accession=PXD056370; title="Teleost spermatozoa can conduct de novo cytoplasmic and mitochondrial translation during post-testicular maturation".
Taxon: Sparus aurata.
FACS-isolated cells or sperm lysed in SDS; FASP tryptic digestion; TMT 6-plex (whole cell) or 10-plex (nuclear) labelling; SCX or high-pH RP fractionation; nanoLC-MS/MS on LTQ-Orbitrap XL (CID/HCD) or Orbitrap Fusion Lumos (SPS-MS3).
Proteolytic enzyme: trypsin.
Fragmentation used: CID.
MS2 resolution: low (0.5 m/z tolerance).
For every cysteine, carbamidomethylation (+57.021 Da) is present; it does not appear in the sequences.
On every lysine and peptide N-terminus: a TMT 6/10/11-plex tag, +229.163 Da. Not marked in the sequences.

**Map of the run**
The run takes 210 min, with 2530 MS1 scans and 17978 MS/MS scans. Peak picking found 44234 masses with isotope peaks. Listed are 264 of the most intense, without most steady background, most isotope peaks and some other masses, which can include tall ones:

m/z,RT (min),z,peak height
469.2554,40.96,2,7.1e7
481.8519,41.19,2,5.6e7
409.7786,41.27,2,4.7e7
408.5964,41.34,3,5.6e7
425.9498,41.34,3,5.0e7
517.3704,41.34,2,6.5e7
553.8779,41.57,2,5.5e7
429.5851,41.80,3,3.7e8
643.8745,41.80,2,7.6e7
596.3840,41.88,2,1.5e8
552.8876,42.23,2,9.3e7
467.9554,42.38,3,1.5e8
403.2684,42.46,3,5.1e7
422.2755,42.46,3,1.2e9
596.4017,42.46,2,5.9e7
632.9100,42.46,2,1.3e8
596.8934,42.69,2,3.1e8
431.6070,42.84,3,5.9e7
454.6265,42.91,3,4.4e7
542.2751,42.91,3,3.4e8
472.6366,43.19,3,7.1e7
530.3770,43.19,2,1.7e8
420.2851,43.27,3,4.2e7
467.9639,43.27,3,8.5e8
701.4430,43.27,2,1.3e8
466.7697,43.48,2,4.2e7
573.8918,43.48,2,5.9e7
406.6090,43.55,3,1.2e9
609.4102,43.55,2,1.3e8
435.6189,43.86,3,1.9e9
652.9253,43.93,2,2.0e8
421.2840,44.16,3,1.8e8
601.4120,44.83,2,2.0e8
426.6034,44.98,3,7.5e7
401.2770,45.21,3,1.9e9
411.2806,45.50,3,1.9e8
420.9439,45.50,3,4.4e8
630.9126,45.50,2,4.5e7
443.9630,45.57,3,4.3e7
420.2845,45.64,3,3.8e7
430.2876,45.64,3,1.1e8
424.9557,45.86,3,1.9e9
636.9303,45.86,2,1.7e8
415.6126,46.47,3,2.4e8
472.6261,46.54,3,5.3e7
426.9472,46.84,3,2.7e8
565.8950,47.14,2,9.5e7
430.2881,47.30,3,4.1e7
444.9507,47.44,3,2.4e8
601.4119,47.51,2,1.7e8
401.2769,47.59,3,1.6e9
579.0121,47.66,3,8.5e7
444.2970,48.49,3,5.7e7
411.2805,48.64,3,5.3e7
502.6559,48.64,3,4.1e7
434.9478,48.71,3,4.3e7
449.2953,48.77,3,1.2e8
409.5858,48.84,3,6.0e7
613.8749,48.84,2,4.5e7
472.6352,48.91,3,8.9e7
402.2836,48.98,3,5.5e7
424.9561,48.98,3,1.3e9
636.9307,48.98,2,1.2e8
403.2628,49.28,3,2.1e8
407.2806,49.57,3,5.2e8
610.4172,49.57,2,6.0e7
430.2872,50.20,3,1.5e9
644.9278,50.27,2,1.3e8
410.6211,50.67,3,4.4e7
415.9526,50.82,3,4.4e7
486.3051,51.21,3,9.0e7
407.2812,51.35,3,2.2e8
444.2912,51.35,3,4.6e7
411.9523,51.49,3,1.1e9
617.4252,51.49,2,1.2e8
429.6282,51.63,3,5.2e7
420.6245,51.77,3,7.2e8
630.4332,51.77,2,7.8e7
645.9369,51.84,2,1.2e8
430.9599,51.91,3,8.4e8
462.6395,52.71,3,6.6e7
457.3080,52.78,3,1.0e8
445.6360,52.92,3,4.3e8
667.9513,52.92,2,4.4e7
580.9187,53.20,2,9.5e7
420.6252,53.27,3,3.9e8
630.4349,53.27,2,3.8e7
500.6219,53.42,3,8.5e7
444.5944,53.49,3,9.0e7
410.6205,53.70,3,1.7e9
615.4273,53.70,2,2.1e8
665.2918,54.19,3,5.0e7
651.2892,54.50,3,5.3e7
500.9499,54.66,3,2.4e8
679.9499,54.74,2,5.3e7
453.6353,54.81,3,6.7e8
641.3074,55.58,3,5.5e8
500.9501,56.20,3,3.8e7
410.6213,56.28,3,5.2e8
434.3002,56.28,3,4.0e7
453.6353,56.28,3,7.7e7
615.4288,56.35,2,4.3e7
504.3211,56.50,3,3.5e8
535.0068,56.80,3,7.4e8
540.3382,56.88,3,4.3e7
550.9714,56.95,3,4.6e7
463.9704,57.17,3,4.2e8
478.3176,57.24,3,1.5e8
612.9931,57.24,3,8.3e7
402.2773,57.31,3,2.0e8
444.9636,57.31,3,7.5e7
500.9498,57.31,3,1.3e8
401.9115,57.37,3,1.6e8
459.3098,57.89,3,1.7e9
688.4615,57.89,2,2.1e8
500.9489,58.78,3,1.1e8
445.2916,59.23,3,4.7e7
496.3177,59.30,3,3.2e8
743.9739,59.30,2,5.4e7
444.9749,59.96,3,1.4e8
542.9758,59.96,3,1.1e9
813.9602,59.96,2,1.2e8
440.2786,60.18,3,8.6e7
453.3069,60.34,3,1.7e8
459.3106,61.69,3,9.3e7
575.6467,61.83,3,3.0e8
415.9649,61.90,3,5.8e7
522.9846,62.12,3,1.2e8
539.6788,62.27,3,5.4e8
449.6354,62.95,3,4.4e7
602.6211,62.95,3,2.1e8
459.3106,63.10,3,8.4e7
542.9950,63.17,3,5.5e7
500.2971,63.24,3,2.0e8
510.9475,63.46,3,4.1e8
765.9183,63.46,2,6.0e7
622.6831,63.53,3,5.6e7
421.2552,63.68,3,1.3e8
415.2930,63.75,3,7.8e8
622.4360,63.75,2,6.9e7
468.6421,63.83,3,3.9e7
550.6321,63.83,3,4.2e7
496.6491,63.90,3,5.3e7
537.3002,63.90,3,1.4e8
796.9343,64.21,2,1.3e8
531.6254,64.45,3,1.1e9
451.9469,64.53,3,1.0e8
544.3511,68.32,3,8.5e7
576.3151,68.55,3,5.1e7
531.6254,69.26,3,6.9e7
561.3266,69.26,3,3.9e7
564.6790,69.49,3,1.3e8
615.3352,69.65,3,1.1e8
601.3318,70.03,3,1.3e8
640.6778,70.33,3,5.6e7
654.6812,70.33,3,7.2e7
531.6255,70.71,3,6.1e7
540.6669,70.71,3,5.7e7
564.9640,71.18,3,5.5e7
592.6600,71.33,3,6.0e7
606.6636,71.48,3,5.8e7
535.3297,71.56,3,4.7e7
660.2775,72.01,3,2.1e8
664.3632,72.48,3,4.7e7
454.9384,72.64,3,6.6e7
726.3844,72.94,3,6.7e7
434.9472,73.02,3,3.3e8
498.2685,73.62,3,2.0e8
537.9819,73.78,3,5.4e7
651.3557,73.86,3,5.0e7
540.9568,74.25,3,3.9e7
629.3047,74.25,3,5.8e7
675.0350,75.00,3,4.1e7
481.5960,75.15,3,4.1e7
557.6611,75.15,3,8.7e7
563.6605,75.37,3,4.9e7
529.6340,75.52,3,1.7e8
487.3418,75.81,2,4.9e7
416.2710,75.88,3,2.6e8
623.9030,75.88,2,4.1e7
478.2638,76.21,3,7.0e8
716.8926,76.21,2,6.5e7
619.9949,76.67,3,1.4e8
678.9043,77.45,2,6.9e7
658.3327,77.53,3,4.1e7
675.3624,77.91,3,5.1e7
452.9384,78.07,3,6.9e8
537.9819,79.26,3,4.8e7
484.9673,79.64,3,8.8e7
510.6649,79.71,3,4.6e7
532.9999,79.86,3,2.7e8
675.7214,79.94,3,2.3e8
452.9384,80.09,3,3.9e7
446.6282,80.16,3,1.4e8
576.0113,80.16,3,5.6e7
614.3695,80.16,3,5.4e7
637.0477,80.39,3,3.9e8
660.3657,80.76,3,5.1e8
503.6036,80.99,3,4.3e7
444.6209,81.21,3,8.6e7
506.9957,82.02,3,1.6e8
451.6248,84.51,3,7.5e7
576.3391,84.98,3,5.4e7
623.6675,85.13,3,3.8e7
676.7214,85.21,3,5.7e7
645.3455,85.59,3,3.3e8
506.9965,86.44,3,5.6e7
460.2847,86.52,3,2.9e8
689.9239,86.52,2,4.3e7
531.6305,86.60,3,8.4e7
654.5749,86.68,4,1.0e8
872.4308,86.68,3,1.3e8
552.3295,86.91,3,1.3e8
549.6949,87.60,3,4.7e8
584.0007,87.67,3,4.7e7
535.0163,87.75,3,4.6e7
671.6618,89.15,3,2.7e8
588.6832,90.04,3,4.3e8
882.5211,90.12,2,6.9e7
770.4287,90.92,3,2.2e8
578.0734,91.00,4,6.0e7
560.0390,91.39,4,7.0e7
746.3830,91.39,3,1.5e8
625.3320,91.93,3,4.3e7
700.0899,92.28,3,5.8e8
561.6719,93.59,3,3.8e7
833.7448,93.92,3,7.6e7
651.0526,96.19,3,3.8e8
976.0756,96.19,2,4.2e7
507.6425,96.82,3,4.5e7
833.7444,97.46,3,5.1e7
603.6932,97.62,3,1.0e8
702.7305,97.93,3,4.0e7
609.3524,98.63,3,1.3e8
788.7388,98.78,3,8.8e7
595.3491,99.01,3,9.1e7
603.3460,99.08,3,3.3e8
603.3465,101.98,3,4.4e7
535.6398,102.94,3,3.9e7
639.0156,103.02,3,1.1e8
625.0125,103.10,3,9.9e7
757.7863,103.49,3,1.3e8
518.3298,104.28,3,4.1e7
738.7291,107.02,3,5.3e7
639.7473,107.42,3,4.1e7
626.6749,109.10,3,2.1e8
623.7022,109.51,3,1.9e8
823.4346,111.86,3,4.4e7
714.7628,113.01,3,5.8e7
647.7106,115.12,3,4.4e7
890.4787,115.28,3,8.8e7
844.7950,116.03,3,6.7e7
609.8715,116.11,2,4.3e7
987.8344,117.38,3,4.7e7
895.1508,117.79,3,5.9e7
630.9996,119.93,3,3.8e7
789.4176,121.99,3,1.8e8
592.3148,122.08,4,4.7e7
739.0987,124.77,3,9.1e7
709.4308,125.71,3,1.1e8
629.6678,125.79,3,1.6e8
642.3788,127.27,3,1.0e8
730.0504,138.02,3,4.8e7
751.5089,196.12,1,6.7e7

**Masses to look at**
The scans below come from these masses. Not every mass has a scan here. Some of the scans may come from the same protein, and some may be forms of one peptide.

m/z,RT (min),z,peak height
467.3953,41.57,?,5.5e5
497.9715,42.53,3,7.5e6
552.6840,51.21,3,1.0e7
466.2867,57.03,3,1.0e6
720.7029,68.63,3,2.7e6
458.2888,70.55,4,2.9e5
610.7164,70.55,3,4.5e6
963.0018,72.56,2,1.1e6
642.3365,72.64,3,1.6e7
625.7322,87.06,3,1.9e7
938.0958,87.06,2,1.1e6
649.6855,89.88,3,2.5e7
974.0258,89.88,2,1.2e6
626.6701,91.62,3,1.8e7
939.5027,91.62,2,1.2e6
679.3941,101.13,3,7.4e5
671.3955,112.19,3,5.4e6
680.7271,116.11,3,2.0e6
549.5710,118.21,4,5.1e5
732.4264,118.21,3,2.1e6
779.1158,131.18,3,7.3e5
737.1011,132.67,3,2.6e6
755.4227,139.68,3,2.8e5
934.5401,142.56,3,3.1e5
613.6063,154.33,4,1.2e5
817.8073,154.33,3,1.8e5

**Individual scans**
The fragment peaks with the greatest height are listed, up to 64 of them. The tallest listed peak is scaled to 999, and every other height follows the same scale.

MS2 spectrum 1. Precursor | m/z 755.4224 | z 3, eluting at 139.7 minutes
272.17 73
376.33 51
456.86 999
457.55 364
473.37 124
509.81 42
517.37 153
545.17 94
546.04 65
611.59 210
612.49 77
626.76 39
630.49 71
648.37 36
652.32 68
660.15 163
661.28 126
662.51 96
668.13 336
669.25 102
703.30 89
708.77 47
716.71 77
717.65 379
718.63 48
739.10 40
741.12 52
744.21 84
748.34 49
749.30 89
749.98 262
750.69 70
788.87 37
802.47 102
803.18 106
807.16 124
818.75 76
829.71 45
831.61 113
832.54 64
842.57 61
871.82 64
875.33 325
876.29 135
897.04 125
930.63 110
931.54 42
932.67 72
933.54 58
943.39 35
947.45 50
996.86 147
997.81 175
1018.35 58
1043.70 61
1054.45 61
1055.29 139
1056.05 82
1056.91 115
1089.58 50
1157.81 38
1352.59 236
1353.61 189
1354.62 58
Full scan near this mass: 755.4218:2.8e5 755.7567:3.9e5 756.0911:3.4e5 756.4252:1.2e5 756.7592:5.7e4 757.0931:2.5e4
Proposed peptide: LGEIAEQHNLVAVFLEPR
Match confidence: 0.98
From: 2',3'-cyclic-nucleotide 3'-phosphodiesterase (cnp, A0A671XM69)
Identified fragments:
y2: 272.17
b9 2+: 611.59
b10 2+: 668.13
b11 2+: 717.65
b12-H2O 2+: 744.21
b13 2+: 802.47
y7: 831.61
y7 13C: 832.54
b6: 842.57
y8: 930.63
y8 13C: 931.54
b15 2+: 932.67
y9: 1043.70
b8-H2O: 1089.58
y10: 1157.81

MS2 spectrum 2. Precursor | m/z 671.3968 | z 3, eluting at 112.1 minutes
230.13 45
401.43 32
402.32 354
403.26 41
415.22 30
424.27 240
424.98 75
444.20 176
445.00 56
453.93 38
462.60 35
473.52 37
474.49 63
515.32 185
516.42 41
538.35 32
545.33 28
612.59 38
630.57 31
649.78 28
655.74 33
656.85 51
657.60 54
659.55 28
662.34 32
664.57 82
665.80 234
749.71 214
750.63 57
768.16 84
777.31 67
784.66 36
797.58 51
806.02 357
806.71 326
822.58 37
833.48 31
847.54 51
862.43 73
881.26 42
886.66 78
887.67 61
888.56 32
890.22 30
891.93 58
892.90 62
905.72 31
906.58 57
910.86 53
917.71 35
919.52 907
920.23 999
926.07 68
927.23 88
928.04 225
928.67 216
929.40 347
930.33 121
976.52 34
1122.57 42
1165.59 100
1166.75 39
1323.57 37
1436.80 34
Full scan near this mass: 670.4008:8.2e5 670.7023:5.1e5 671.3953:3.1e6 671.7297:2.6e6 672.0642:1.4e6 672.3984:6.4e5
Proposed peptide: GDLPPLTLESIKDR
Match confidence: 0.99
From: Acyl carrier protein (NDUFAB1, A0A671XPQ0)
Identified fragments:
b2: 402.32
b2 13C: 403.26
y5 2+: 424.27
b3: 515.32
b3 13C: 516.42
y7 2+: 545.33
precursor-H2O 3+: 665.80
y11 2+: 749.71
y12 2+: 806.02
b6: 822.58
y5: 847.54
b13 2+: 919.52
y6: 976.52
b9: 1165.59
b9 13C: 1166.75

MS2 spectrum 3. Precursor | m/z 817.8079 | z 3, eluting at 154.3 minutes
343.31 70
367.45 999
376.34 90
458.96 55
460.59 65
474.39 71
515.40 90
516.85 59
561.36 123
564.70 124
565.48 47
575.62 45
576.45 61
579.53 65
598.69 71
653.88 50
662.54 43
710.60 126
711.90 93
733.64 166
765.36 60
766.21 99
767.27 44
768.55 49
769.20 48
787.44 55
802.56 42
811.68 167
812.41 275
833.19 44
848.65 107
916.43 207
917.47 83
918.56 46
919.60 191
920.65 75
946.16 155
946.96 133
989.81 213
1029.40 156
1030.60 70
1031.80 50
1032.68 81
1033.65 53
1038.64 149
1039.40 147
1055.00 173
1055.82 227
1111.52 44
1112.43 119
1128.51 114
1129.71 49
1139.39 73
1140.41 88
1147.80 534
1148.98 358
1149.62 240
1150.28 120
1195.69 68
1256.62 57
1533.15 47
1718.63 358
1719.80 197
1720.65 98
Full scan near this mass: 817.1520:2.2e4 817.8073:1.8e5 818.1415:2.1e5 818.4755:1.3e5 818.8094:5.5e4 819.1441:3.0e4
Proposed peptide: LMSPEEIVQYIADKK
Match confidence: 0.99
From: Acyl carrier protein (NDUFAB1, A0A671XPQ0)
Identified fragments:
b1: 343.31
y2 2+: 367.45
y1: 376.34
b2: 474.39
b7 2+: 515.40
y5 2+: 516.85
b3: 561.36
b8 2+: 564.70
y7 2+: 662.54
b10 2+: 710.60
y8 2+: 711.90
y2: 733.64
y9 2+: 768.55
b5: 787.44
b12 2+: 802.56
y10 2+: 833.19
y3: 848.65
b6: 916.43
b6 13C: 917.47
y4: 919.60
y4 13C: 920.65
y12 2+: 946.16
y13 2+: 989.81
b7: 1029.40
y5: 1032.68
y5 13C: 1033.65
b14 2+: 1038.64
y14 2+: 1055.00
b8: 1128.51
b8 13C: 1129.71
y6: 1195.69
b9: 1256.62
b13: 1718.63
b13 13C: 1719.80

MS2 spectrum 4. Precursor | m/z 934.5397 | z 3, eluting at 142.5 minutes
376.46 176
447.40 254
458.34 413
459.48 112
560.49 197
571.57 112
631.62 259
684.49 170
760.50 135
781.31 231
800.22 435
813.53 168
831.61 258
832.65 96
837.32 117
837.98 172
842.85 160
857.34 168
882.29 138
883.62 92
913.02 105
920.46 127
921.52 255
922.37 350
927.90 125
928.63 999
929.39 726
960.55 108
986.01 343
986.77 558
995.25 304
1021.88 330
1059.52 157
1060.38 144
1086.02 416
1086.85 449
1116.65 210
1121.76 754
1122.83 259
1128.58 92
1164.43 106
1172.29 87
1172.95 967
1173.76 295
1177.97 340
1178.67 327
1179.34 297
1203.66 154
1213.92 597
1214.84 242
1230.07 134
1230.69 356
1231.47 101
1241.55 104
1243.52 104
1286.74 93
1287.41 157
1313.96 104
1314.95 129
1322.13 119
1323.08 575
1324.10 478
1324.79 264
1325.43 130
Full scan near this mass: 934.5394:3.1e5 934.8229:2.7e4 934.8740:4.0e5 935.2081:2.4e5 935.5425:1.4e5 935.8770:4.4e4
Proposed peptide: IDLLEDTVIKNEEAEALAK
Match confidence: 0.99
From: Ras-related protein Rab-23 (RAB23, A0A671WQF3)
Identified fragments:
y1: 376.46
y2: 447.40
b2: 458.34
b2 13C: 459.48
y3: 560.49
b3: 571.57
y4: 631.62
b4: 684.49
y5: 760.50
y10 2+: 781.31
b10 2+: 800.22
b5: 813.53
y6: 831.61
y6 13C: 832.65
y11 2+: 837.98
b11 2+: 857.34
b12 2+: 921.52
y7: 960.55
b13 2+: 986.01
y14 2+: 995.25
b14 2+: 1021.88
y15 2+: 1059.52
b15 2+: 1086.02
b16 2+: 1121.76
b8: 1128.58
y17 2+: 1172.95
y9: 1203.66
b18 2+: 1213.92

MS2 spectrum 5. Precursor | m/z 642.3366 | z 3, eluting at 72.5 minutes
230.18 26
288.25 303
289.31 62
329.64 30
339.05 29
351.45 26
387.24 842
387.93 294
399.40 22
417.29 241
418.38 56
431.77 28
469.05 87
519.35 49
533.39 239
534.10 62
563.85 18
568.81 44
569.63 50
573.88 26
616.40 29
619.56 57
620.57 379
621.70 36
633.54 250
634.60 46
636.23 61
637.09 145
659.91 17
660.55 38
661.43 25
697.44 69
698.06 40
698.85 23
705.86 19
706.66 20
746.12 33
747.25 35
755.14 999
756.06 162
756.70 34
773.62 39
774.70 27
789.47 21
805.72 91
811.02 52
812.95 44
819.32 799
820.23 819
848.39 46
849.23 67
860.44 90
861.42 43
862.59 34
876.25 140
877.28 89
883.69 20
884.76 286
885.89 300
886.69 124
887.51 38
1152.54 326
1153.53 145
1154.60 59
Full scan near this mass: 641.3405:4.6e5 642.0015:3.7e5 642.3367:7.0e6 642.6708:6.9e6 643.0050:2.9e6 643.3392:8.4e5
Proposed peptide: AKDYEAEQDELR
Match confidence: 0.99
From: Cilia- and flagella-associated protein 45 (CFAP45, A0A671V5D7)
Identified fragments:
y2: 288.25
b3 2+: 387.24
y3: 417.29
y3 13C: 418.38
b4 2+: 469.05
b5 2+: 533.39
b7 2+: 633.54
y5: 660.55
b8 2+: 697.44
b9 2+: 755.14
b3: 773.62
y6: 789.47
y11 2+: 812.95
b10 2+: 819.32
y7: 860.44
y7 13C: 861.42
b11 2+: 876.25
y9: 1152.54
y9 13C: 1153.53

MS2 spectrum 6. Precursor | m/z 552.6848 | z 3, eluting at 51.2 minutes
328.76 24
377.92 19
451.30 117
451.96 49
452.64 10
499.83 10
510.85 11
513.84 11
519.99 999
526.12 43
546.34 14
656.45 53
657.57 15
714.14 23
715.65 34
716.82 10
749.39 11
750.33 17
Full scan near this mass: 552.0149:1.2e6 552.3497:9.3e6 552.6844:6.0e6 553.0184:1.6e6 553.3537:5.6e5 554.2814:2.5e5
Proposed peptide: unknown

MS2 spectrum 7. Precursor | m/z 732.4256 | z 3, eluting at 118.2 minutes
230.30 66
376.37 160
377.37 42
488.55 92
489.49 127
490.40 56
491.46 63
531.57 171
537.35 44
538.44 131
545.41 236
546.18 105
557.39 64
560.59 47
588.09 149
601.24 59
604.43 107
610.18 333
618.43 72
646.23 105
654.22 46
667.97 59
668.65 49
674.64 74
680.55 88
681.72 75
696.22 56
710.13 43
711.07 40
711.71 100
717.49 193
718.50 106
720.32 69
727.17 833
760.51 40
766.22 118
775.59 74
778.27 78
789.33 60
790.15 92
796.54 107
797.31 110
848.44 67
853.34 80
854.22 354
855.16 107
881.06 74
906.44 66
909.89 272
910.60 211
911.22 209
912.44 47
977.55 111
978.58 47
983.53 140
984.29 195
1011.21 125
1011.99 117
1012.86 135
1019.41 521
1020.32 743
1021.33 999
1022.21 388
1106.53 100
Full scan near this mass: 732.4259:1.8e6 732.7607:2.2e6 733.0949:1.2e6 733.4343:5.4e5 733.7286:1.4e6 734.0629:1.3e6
Proposed peptide: FNLLMEENKELK
Match confidence: 0.99
From: MYC binding protein (MYCBP, A0A671YY55)
Identified fragments:
y1: 376.37
y4 2+: 488.55
y2 or b6 2+: 489.49
b2: 491.46
y9 3+: 531.57
b3: 604.43
y6 2+: 610.18
y3: 618.43
y7 2+: 674.64
b4: 717.49
b4 13C: 718.50
y9 2+: 796.54
b5: 848.44
y10 2+: 853.34
b10 2+: 854.22
b6: 977.55
b6 13C: 978.58
b7: 1106.53

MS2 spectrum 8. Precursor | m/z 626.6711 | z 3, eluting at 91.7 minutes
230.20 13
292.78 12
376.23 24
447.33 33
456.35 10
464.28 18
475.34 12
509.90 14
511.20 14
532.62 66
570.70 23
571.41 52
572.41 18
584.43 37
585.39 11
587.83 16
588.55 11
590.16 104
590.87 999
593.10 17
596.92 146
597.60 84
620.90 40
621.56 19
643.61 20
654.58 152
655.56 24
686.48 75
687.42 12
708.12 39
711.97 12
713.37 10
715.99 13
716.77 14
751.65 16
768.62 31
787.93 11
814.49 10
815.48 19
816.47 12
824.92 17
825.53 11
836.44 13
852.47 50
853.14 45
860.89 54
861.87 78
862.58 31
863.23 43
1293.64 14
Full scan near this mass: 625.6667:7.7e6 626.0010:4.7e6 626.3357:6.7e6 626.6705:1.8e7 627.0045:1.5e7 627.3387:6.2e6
Proposed peptide: ILDDELKECER
Match confidence: 0.99
From: Cilia- and flagella-associated protein 45 (CFAP45, A0A671V5D7)
Identified fragments:
y3-NH3: 447.33
y6 2+: 532.62
b3: 571.41
b3 13C: 572.41
y7 2+: 596.92
precursor-H2O 3+: 620.90
y8 2+: 654.58
b4: 686.48
b4 13C: 687.42
b8 2+: 708.12
y10 2+: 768.62
b10 2+: 852.47

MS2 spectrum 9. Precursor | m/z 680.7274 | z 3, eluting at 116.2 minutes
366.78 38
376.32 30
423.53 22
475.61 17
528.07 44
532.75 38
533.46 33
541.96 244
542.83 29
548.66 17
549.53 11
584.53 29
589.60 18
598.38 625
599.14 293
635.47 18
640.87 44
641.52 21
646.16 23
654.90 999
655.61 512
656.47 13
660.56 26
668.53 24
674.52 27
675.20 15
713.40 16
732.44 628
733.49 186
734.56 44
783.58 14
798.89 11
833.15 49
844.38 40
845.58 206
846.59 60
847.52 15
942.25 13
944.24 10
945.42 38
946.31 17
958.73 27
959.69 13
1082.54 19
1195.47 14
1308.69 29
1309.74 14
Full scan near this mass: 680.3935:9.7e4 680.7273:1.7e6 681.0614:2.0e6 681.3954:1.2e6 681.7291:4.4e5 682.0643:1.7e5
Proposed peptide: EQIIMTHILPCVK
Match confidence: 0.99
From: Protein phosphatase 2, regulatory subunit A, beta b (PPP2R1B, A0A671WF64)
Identified fragments:
y4 2+: 366.78
y1: 376.32
y5 2+: 423.53
b7 2+: 541.96
b8 2+: 598.38
b9 2+: 654.90
y4: 732.44
y4 13C: 733.49
b5: 844.38
y5: 845.58
y5 13C: 846.59
b6: 945.42
b6 13C: 946.31
y6: 958.73
y6 13C: 959.69
b9: 1308.69
b9 13C: 1309.74

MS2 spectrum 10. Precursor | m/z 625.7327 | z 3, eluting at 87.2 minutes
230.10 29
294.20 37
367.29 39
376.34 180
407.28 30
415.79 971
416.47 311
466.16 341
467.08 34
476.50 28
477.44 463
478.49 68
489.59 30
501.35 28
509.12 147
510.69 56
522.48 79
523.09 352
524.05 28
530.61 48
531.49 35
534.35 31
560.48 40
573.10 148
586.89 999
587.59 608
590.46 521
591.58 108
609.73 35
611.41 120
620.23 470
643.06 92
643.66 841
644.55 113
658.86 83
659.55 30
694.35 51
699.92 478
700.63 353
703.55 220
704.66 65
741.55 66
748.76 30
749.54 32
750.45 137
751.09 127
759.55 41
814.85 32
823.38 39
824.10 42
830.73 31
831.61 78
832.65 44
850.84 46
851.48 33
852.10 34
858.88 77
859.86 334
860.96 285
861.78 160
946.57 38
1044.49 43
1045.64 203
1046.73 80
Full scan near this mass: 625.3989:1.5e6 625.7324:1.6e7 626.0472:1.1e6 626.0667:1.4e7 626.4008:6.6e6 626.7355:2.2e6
Proposed peptide: KQDTIQIITK
Match confidence: 0.99
From: Cilia- and flagella-associated protein 45 (CFAP45, A0A671V5D7)
Identified fragments:
y1: 376.34
b3 2+: 415.79
y5 2+: 416.47
y2: 477.44
y2 13C: 478.49
b5 2+: 523.09
b6 2+: 586.89
y3: 590.46
y3 13C: 591.58
b7 2+: 643.66
b8 2+: 699.92
y4: 703.55
y4 13C: 704.66
b9 2+: 750.45
y5: 831.61
y5 13C: 832.65
y7: 1045.64
y7 13C: 1046.73

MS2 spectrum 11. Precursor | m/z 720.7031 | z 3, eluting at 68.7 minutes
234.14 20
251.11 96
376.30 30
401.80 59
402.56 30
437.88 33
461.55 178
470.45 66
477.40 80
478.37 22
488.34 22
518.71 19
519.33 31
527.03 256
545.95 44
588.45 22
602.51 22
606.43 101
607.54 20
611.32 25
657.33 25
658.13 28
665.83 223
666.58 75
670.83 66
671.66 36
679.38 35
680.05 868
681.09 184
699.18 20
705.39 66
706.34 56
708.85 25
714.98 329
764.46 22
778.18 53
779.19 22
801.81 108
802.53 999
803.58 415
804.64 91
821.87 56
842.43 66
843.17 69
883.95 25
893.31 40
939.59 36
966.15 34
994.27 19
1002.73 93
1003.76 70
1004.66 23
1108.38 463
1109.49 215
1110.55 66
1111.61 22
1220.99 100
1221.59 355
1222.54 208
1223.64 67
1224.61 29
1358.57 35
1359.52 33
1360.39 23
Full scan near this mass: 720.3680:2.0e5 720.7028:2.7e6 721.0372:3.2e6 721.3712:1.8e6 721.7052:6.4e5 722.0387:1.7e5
Proposed peptide: CESGTQTDLHPVETK
Match confidence: 0.99
From: Cilia- and flagella-associated protein 206 (CFAP206, A0A671U0W5)
Identified fragments:
y1: 376.30
y5 2+: 401.80
y6 2+: 470.45
y2: 477.40
y2 13C: 478.37
b7-H2O 2+: 488.34
b2: 519.33
y7 2+: 527.03
b8-H2O 2+: 545.95
y3: 606.43
y3 13C: 607.54
b9 2+: 611.32
b10-H2O 2+: 670.83
b10 2+: 680.05
y4: 705.39
precursor-H2O 3+: 714.98
b5: 764.46
y5: 802.53
y5 13C: 803.58
b13 2+: 842.43
b14-H2O 2+: 883.95
y6: 939.59
b8: 1108.38
b8 13C: 1109.49
b9: 1221.59
b9 13C: 1222.54
b10: 1358.57
b10 13C: 1359.52

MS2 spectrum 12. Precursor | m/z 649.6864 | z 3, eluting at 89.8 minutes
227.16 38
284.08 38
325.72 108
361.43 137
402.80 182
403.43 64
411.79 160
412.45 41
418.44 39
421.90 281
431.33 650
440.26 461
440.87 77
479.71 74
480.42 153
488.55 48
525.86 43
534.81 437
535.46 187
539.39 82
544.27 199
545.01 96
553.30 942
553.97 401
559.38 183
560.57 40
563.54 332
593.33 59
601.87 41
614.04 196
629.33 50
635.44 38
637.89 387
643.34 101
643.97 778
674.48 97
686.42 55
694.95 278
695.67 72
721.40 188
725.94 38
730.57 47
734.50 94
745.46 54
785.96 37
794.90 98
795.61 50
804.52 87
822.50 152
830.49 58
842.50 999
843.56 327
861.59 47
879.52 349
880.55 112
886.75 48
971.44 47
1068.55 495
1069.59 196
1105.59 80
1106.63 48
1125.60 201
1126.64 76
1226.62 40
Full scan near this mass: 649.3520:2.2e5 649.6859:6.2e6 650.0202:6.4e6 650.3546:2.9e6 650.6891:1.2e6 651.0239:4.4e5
Proposed peptide: LHLGATGPEPADAEALR
Match confidence: 0.99
From: MYC binding protein (MYCBP, A0A671YY55)
Identified fragments:
b4 2+: 325.72
b5 2+: 361.43
b6 2+: 411.79
y8 2+: 421.90
b7 2+: 440.26
b2: 480.42
y10-H2O 2+: 525.86
y10 2+: 534.81
b9-H2O 2+: 544.27
b9 2+: 553.30
y5: 559.38
y5 13C: 560.57
y11 2+: 563.54
b10 2+: 601.87
y12 2+: 614.04
precursor-H2O 3+: 643.97
y6: 674.48
b12 2+: 694.95
b5 or b13-H2O 2+: 721.40
b13 2+: 730.57
y15 2+: 734.50
y7: 745.46
b14-H2O 2+: 785.96
b14 2+: 794.90
b6-H2O: 804.52
b6: 822.50
b15 2+: 830.49
y8: 842.50
y8 13C: 843.56
b7-H2O: 861.59
b7: 879.52
b7 13C: 880.55
y9: 971.44
y10: 1068.55
y10 13C: 1069.59
b9: 1105.59
b9 13C: 1106.63
y11: 1125.60
y11 13C: 1126.64
y12: 1226.62

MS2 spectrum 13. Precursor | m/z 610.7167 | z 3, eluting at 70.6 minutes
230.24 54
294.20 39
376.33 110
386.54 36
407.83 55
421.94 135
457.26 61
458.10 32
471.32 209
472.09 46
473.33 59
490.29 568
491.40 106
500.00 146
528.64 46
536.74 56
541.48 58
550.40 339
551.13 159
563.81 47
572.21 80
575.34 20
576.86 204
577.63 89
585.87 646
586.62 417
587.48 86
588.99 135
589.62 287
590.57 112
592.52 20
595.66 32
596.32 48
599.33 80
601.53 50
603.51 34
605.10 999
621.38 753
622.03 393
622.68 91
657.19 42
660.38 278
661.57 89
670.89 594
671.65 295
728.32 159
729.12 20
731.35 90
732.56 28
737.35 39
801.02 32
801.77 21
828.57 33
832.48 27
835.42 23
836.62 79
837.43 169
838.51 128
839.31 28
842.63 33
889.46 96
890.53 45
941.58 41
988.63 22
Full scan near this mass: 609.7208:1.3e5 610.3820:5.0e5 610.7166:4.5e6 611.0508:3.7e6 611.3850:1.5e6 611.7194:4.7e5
Proposed peptide: KPSAVGTAAVNK
Match confidence: 0.99
From: Sperm associated antigen 17 (spag17, A0A671YZ06)
Identified fragments:
b1 2+: 294.20
y1: 376.33
b4 2+: 421.94
b5 2+: 471.32
y2-NH3: 473.33
y2: 490.29
y2 13C: 491.40
b6 2+: 500.00
b7 2+: 550.40
b8-H2O 2+: 576.86
b8 2+: 585.87
precursor-H2O 3+: 605.10
b9 2+: 621.38
y11 2+: 622.68
y4: 660.38
y4 13C: 661.57
b10 2+: 670.89
b11 2+: 728.32
y5: 731.35
y6: 832.48
b4: 842.63
y7: 889.46
y7 13C: 890.53
b5: 941.58
y8: 988.63

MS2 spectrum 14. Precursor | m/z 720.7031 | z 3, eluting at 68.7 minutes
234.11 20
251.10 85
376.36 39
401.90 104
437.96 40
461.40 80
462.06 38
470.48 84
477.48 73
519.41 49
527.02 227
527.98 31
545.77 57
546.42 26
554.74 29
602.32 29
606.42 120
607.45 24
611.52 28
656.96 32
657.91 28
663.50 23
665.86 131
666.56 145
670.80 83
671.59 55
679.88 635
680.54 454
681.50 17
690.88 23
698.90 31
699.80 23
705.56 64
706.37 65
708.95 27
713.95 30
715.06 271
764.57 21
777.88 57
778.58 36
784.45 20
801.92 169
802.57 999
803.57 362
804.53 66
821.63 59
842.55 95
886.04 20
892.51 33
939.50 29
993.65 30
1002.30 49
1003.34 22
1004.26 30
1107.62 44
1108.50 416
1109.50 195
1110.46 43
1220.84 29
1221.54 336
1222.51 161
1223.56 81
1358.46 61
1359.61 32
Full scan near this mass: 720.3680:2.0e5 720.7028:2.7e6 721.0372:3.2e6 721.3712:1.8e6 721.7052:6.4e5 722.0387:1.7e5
Same precursor as scan 11 and at about the same time. The peaks in common include scan 11's y1, y2, y4, y5, y5 2+, y6, y6 2+ and y7 2+.
Proposed peptide: CESGTQTDLHPVETK
Match confidence: 0.99
From: Cilia- and flagella-associated protein 206 (CFAP206, A0A671U0W5)
Identified fragments:
y1: 376.36
y5 2+: 401.90
y6 2+: 470.48
y2: 477.48
b2: 519.41
y7 2+: 527.02
y3 or b3: 606.42
b9 2+: 611.52
b4: 663.50
b10-H2O 2+: 670.80
b10 2+: 679.88
y10 2+: 698.90
y4: 705.56
precursor-H2O 3+: 715.06
b5: 764.57
y5-H2O: 784.45
y5: 802.57
y5 13C: 803.57
y13 2+: 821.63
b13 2+: 842.55
y14 2+: 886.04
b6: 892.51
y6: 939.50
b7: 993.65
b8: 1108.50
b8 13C: 1109.50
b9: 1221.54
b9 13C: 1222.51

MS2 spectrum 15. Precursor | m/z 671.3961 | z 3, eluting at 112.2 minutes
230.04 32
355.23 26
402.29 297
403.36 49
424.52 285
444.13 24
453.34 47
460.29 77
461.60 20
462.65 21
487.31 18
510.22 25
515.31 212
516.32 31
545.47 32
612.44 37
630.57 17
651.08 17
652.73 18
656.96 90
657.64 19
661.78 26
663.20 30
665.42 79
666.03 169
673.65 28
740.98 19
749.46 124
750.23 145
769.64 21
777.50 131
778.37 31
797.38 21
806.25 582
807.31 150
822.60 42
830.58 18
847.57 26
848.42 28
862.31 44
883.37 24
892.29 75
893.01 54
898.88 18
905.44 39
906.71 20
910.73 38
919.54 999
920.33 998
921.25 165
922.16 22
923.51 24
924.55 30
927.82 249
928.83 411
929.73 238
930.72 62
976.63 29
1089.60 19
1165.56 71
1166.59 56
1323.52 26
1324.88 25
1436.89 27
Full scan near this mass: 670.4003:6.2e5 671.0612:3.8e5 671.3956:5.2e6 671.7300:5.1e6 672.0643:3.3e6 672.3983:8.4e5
The same precursor as scan 2 and at about the same time. Shared peaks include that scan's b9, b13 2+, y5, y5 2+, y6, y7 2+, y11 2+ and y12 2+.
Proposed peptide: GDLPPLTLESIKDR
Match confidence: 0.99
From: Acyl carrier protein (NDUFAB1, A0A671XPQ0)
Identified fragments:
b2: 402.29
b2 13C: 403.36
y5 2+: 424.52
b7-H2O 2+: 453.34
b3: 515.31
b3 13C: 516.32
y7 2+: 545.47
b4: 612.44
y11 2+: 749.46
y12 2+: 806.25
b6: 822.60
y5: 847.57
b12 2+: 862.31
b7-H2O: 905.44
b13-H2O 2+: 910.73
b13 2+: 919.54
b7: 923.51
y6: 976.63
y7: 1089.60
b9: 1165.56
b9 13C: 1166.59

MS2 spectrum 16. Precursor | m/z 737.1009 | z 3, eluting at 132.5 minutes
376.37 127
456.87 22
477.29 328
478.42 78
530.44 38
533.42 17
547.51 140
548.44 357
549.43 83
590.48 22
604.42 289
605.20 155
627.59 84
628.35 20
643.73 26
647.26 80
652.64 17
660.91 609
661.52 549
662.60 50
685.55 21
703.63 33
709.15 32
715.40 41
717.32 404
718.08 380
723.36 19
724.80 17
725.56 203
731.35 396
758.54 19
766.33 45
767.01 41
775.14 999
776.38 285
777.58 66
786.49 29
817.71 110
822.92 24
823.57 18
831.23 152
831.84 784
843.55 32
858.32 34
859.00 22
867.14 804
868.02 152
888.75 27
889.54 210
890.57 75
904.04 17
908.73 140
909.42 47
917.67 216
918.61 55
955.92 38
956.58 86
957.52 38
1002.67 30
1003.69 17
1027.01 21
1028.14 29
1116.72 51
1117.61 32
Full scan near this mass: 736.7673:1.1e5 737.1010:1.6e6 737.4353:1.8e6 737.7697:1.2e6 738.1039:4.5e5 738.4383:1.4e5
Proposed peptide: EVNITGLHNILDIATK
Match confidence: 0.99
From: L-threonine 3-dehydrogenase, mitochondrial (LOC115577350, A0A671YXP3)
Identified fragments:
y1: 376.37
y2: 477.29
y2 13C: 478.42
y3-H2O: 530.44
b8 2+: 547.51
y3: 548.44
y3 13C: 549.43
b9 2+: 604.42
y9 2+: 627.59
b10 2+: 660.91
y4: 661.52
y4 13C: 662.60
b4: 685.55
b11 2+: 717.32
precursor-H2O 3+: 731.35
b12 2+: 775.14
b5: 786.49
b13 2+: 831.84
b6: 843.55
b14 2+: 867.14
y6: 889.54
y6 13C: 890.57
b15-H2O 2+: 908.73
b15 2+: 917.67
b7: 956.58
b7 13C: 957.52
y7: 1002.67
y7 13C: 1003.69
y8: 1116.72
y8 13C: 1117.61

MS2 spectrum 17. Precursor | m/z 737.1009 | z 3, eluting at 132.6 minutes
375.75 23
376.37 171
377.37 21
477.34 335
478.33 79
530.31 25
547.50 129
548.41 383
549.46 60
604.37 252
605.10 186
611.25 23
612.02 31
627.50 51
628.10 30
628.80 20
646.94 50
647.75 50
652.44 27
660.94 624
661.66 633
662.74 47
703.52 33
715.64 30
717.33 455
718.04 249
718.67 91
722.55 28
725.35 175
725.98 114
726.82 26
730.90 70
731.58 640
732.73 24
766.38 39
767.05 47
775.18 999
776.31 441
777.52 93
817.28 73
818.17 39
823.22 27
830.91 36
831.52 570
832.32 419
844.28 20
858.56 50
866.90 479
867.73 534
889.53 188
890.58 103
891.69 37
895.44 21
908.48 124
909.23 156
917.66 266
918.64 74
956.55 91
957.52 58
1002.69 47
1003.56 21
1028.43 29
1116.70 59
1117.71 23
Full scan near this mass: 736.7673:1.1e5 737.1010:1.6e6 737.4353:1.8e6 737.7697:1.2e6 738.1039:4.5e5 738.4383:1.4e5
Same precursor as scan 16 and at about the same time. Recurring here: that scan's y1, y2, y3, y4, y6, y7, y8 and y9 2+.
Proposed peptide: EVNITGLHNILDIATK
Match confidence: 0.99
From: L-threonine 3-dehydrogenase, mitochondrial (LOC115577350, A0A671YXP3)
Identified fragments:
y1: 376.37
y1 13C: 377.37
y2: 477.34
y2 13C: 478.33
b8 2+: 547.50
y3: 548.41
y3 13C: 549.46
b9 2+: 604.37
y9 2+: 627.50
b10 2+: 660.94
y4: 661.66
y4 13C: 662.74
b11 2+: 717.33
b12 2+: 775.18
b13 2+: 831.52
b14 2+: 866.90
y6: 889.53
y6 13C: 890.58
b15-H2O 2+: 908.48
b15 2+: 917.66
b7: 956.55
b7 13C: 957.52
y7: 1002.69
y7 13C: 1003.56
y8: 1116.70
y8 13C: 1117.71

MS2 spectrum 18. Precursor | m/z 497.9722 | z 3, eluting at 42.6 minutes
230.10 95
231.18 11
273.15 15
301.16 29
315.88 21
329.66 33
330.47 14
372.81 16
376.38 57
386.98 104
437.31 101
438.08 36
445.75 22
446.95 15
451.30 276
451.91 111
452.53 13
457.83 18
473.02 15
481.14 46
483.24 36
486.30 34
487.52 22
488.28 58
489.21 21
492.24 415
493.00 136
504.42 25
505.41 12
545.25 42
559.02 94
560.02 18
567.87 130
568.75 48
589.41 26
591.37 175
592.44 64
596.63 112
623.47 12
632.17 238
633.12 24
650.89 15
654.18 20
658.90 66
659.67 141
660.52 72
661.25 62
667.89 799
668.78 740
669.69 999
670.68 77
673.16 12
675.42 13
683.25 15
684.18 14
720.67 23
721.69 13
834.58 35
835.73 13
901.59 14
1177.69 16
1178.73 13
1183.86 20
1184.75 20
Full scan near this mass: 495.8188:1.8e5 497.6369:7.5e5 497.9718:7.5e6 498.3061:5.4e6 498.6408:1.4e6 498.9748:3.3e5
Proposed peptide: AKNESQK
Match confidence: 0.99
From: Cilia- and flagella-associated protein 45 (CFAP45, A0A671V5D7)
Identified fragments:
b1: 301.16
y1: 376.38
b3 2+: 386.98
b4 2+: 451.30
precursor-H2O 3+: 492.24
y2: 504.42
b6 2+: 559.02
y3: 591.37
y3 13C: 592.44
y6 2+: 596.63
y4: 720.67
y4 13C: 721.69
y5: 834.58
y5 13C: 835.73
b4: 901.59

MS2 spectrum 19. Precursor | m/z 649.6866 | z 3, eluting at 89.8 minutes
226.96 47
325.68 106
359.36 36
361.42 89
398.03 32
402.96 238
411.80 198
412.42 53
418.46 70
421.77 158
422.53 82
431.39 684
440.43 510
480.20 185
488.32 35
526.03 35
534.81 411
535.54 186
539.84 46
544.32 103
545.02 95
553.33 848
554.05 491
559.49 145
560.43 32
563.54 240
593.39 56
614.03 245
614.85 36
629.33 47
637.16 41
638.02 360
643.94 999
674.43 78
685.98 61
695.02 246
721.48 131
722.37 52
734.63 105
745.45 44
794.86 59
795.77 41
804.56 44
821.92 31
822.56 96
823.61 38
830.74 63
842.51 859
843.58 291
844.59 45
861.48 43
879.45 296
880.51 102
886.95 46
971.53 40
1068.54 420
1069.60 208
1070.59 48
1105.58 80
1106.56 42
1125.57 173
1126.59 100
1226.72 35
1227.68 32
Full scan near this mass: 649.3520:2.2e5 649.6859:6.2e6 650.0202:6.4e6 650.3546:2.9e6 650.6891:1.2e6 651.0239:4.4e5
Same precursor as scan 12 and at about the same time. Shared peaks include that scan's y9, y10, y10 2+, y11, y11 2+, y12, y12 2+ and y15 2+.
Proposed peptide: LHLGATGPEPADAEALR
Match confidence: 0.99
From: MYC binding protein (MYCBP, A0A671YY55)
Identified fragments:
b4 2+: 325.68
y3: 359.36
b5 2+: 361.42
b6 2+: 411.80
y8 2+: 421.77
b7 2+: 440.43
y4: 488.32
y10 2+: 534.81
b9-H2O 2+: 544.32
b9 2+: 553.33
y5: 559.49
y5 13C: 560.43
y11 2+: 563.54
b3: 593.39
y12 2+: 614.03
precursor-H2O 3+: 643.94
y6: 674.43
b12-H2O 2+: 685.98
b12 2+: 695.02
b5: 721.48
b5 13C: 722.37
y15 2+: 734.63
y7: 745.45
b6-H2O: 804.56
b6: 822.56
b6 13C: 823.61
b15 2+: 830.74
y8: 842.51
y8 13C: 843.58
b7-H2O: 861.48
b7: 879.45
b7 13C: 880.51
b16 2+: 886.95
y9: 971.53
y10: 1068.54
y10 13C: 1069.60
b9: 1105.58
b9 13C: 1106.56
y11: 1125.57
y11 13C: 1126.59
y12: 1226.72
y12 13C: 1227.68

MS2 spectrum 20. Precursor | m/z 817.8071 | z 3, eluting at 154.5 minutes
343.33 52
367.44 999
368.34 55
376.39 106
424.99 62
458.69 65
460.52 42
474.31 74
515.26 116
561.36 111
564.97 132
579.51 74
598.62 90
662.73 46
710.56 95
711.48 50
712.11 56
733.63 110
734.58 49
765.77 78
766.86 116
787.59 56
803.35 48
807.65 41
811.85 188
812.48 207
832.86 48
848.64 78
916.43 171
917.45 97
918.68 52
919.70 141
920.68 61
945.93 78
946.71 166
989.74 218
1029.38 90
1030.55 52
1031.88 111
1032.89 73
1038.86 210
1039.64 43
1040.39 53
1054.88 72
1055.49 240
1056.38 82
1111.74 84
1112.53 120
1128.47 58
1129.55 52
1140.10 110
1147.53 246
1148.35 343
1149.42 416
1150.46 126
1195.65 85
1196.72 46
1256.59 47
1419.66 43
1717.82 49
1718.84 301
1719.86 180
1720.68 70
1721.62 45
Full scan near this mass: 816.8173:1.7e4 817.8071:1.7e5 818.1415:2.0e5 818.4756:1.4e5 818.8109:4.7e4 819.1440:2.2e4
Same precursor as scan 3 and at about the same time. Shared peaks include that scan's y2 2+, y3, y4, y6, y7 2+, y8 2+, y13 2+ and y14 2+.
Proposed peptide: LMSPEEIVQYIADKK
Match confidence: 0.99
From: Acyl carrier protein (NDUFAB1, A0A671XPQ0)
Identified fragments:
b1: 343.33
y2 2+: 367.44
y1: 376.39
y3 2+: 424.99
y4 2+: 460.52
b2: 474.31
b7 2+: 515.26
b3: 561.36
b8 2+: 564.97
y6 2+: 598.62
y7 2+: 662.73
b10 2+: 710.56
y8 2+: 712.11
y2: 733.63
y2 13C: 734.58
b11 2+: 766.86
b5: 787.59
precursor-H2O 3+: 811.85
y3: 848.64
b6: 916.43
b6 13C: 917.45
y4: 919.70
y4 13C: 920.68
y13 2+: 989.74
b7 or b14-H2O 2+: 1029.38
b14 2+: 1038.86
y14 2+: 1055.49
y6: 1195.65
y6 13C: 1196.72
b9: 1256.59
b10: 1419.66
b13: 1718.84
b13 13C: 1719.86

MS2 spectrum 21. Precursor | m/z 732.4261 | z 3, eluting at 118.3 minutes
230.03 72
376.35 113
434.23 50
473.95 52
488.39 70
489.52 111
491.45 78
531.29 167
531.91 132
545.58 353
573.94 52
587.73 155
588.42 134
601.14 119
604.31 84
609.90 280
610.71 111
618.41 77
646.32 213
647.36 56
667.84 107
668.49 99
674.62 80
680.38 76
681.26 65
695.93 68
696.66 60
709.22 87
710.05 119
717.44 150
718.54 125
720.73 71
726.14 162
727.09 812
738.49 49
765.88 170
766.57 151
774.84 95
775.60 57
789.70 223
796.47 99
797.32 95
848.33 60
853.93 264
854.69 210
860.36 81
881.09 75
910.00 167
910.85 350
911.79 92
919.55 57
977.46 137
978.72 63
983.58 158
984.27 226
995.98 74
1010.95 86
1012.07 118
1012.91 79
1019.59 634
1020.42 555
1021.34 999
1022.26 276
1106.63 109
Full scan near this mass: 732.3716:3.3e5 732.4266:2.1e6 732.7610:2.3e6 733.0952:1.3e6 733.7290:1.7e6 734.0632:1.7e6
Same precursor as scan 7 and at about the same time. The peaks in common include scan 7's b7, b10 2+, y1, y3, y4 2+, y6 2+, y7 2+ and y9 2+.
Proposed peptide: FNLLMEENKELK
Match confidence: 0.99
From: MYC binding protein (MYCBP, A0A671YY55)
Identified fragments:
y1: 376.35
y4 2+: 488.39
b6 2+ or y2: 489.52
b2: 491.45
y5 2+: 545.58
b3: 604.31
y6 2+: 609.90
y3: 618.41
y7 2+: 674.62
b4: 717.44
b9 2+: 789.70
y9 2+: 796.47
b5: 848.33
b10 2+: 853.93
y11 2+: 910.00
b11 2+: 910.85
b6: 977.46
b7: 1106.63

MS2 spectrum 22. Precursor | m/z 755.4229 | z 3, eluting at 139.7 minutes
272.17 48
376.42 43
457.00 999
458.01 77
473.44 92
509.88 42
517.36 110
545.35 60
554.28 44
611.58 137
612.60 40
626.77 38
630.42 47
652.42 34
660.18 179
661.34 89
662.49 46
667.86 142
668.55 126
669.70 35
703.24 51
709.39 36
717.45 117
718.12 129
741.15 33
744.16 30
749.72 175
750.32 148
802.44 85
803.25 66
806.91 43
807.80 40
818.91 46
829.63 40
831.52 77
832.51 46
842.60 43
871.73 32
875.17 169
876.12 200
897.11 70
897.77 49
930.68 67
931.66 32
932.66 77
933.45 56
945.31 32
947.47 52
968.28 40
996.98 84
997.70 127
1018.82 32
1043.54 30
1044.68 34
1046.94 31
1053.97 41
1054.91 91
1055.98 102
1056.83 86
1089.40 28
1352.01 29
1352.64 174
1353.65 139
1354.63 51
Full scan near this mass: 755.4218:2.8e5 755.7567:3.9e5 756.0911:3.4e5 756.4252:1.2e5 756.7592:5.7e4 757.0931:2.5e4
The same precursor as scan 1 and at about the same time. The peaks in common include scan 1's b10 2+, b11 2+, b13 2+, b15 2+, y2, y7, y8 and y9.
Proposed peptide: LGEIAEQHNLVAVFLEPR
Match confidence: 0.99
From: 2',3'-cyclic-nucleotide 3'-phosphodiesterase (cnp, A0A671XM69)
Identified fragments:
y2: 272.17
b8 2+: 554.28
b9 2+: 611.58
b10 2+: 667.86
b11 2+: 717.45
precursor-H2O 3+: 749.72
b13 2+: 802.44
y7: 831.52
y7 13C: 832.51
b6: 842.60
b14 2+: 876.12
y8: 930.68
y8 13C: 931.66
b15 2+: 932.66
b16 2+: 996.98
y9: 1043.54

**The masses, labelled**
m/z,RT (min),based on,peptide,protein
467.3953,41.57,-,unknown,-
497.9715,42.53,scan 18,AKNESQK,CFAP45
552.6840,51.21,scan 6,unknown,-
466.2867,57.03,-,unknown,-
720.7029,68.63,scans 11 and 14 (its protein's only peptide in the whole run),CESGTQTDLHPVETK,CFAP206 (rests on one peptide)
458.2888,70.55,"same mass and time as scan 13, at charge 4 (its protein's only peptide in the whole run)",KPSAVGTAAVNK,spag17 (rests on one peptide)
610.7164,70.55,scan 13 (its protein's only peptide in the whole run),KPSAVGTAAVNK,spag17 (rests on one peptide)
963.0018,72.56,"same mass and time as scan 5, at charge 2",AKDYEAEQDELR,CFAP45
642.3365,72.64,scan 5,AKDYEAEQDELR,CFAP45
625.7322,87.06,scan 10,KQDTIQIITK,CFAP45
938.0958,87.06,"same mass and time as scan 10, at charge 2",KQDTIQIITK,CFAP45
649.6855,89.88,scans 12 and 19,LHLGATGPEPADAEALR,MYCBP
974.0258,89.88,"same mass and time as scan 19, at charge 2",LHLGATGPEPADAEALR,MYCBP
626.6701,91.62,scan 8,ILDDELKECER,CFAP45
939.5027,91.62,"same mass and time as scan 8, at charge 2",ILDDELKECER,CFAP45
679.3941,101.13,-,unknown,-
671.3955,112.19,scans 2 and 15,GDLPPLTLESIKDR,NDUFAB1
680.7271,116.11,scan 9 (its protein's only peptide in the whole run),EQIIMTHILPCVK,PPP2R1B (rests on one peptide)
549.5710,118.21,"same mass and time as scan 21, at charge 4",FNLLMEENKELK,MYCBP
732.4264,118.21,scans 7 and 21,FNLLMEENKELK,MYCBP
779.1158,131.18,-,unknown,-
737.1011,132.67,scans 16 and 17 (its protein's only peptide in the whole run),EVNITGLHNILDIATK,"L-threonine 3-dehydrogenase, mitochondrial (A0A671YXP3) (rests on one peptide)"
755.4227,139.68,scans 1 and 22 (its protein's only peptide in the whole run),LGEIAEQHNLVAVFLEPR,cnp (rests on one peptide)
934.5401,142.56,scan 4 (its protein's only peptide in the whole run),IDLLEDTVIKNEEAEALAK,RAB23 (rests on one peptide)
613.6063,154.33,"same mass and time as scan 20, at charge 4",LMSPEEIVQYIADKK,NDUFAB1
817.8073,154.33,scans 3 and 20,LMSPEEIVQYIADKK,NDUFAB1

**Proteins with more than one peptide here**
- Scans 2, 3, 15 and 20: 2 peptides of Acyl carrier protein (NDUFAB1, A0A671XPQ0). These scans cover residues 69-82 and 138-152 of its 156 residues.
- Scans 5, 8, 10 and 18: 4 peptides of Cilia- and flagella-associated protein 45 (CFAP45, A0A671V5D7). These scans cover residues 53-69, 256-266 and 362-373 of its 530 residues.
- Scans 7, 12, 19 and 21: 2 peptides of MYC binding protein (MYCBP, A0A671YY55). These scans cover residues 50-66 and 76-87 of its 103 residues.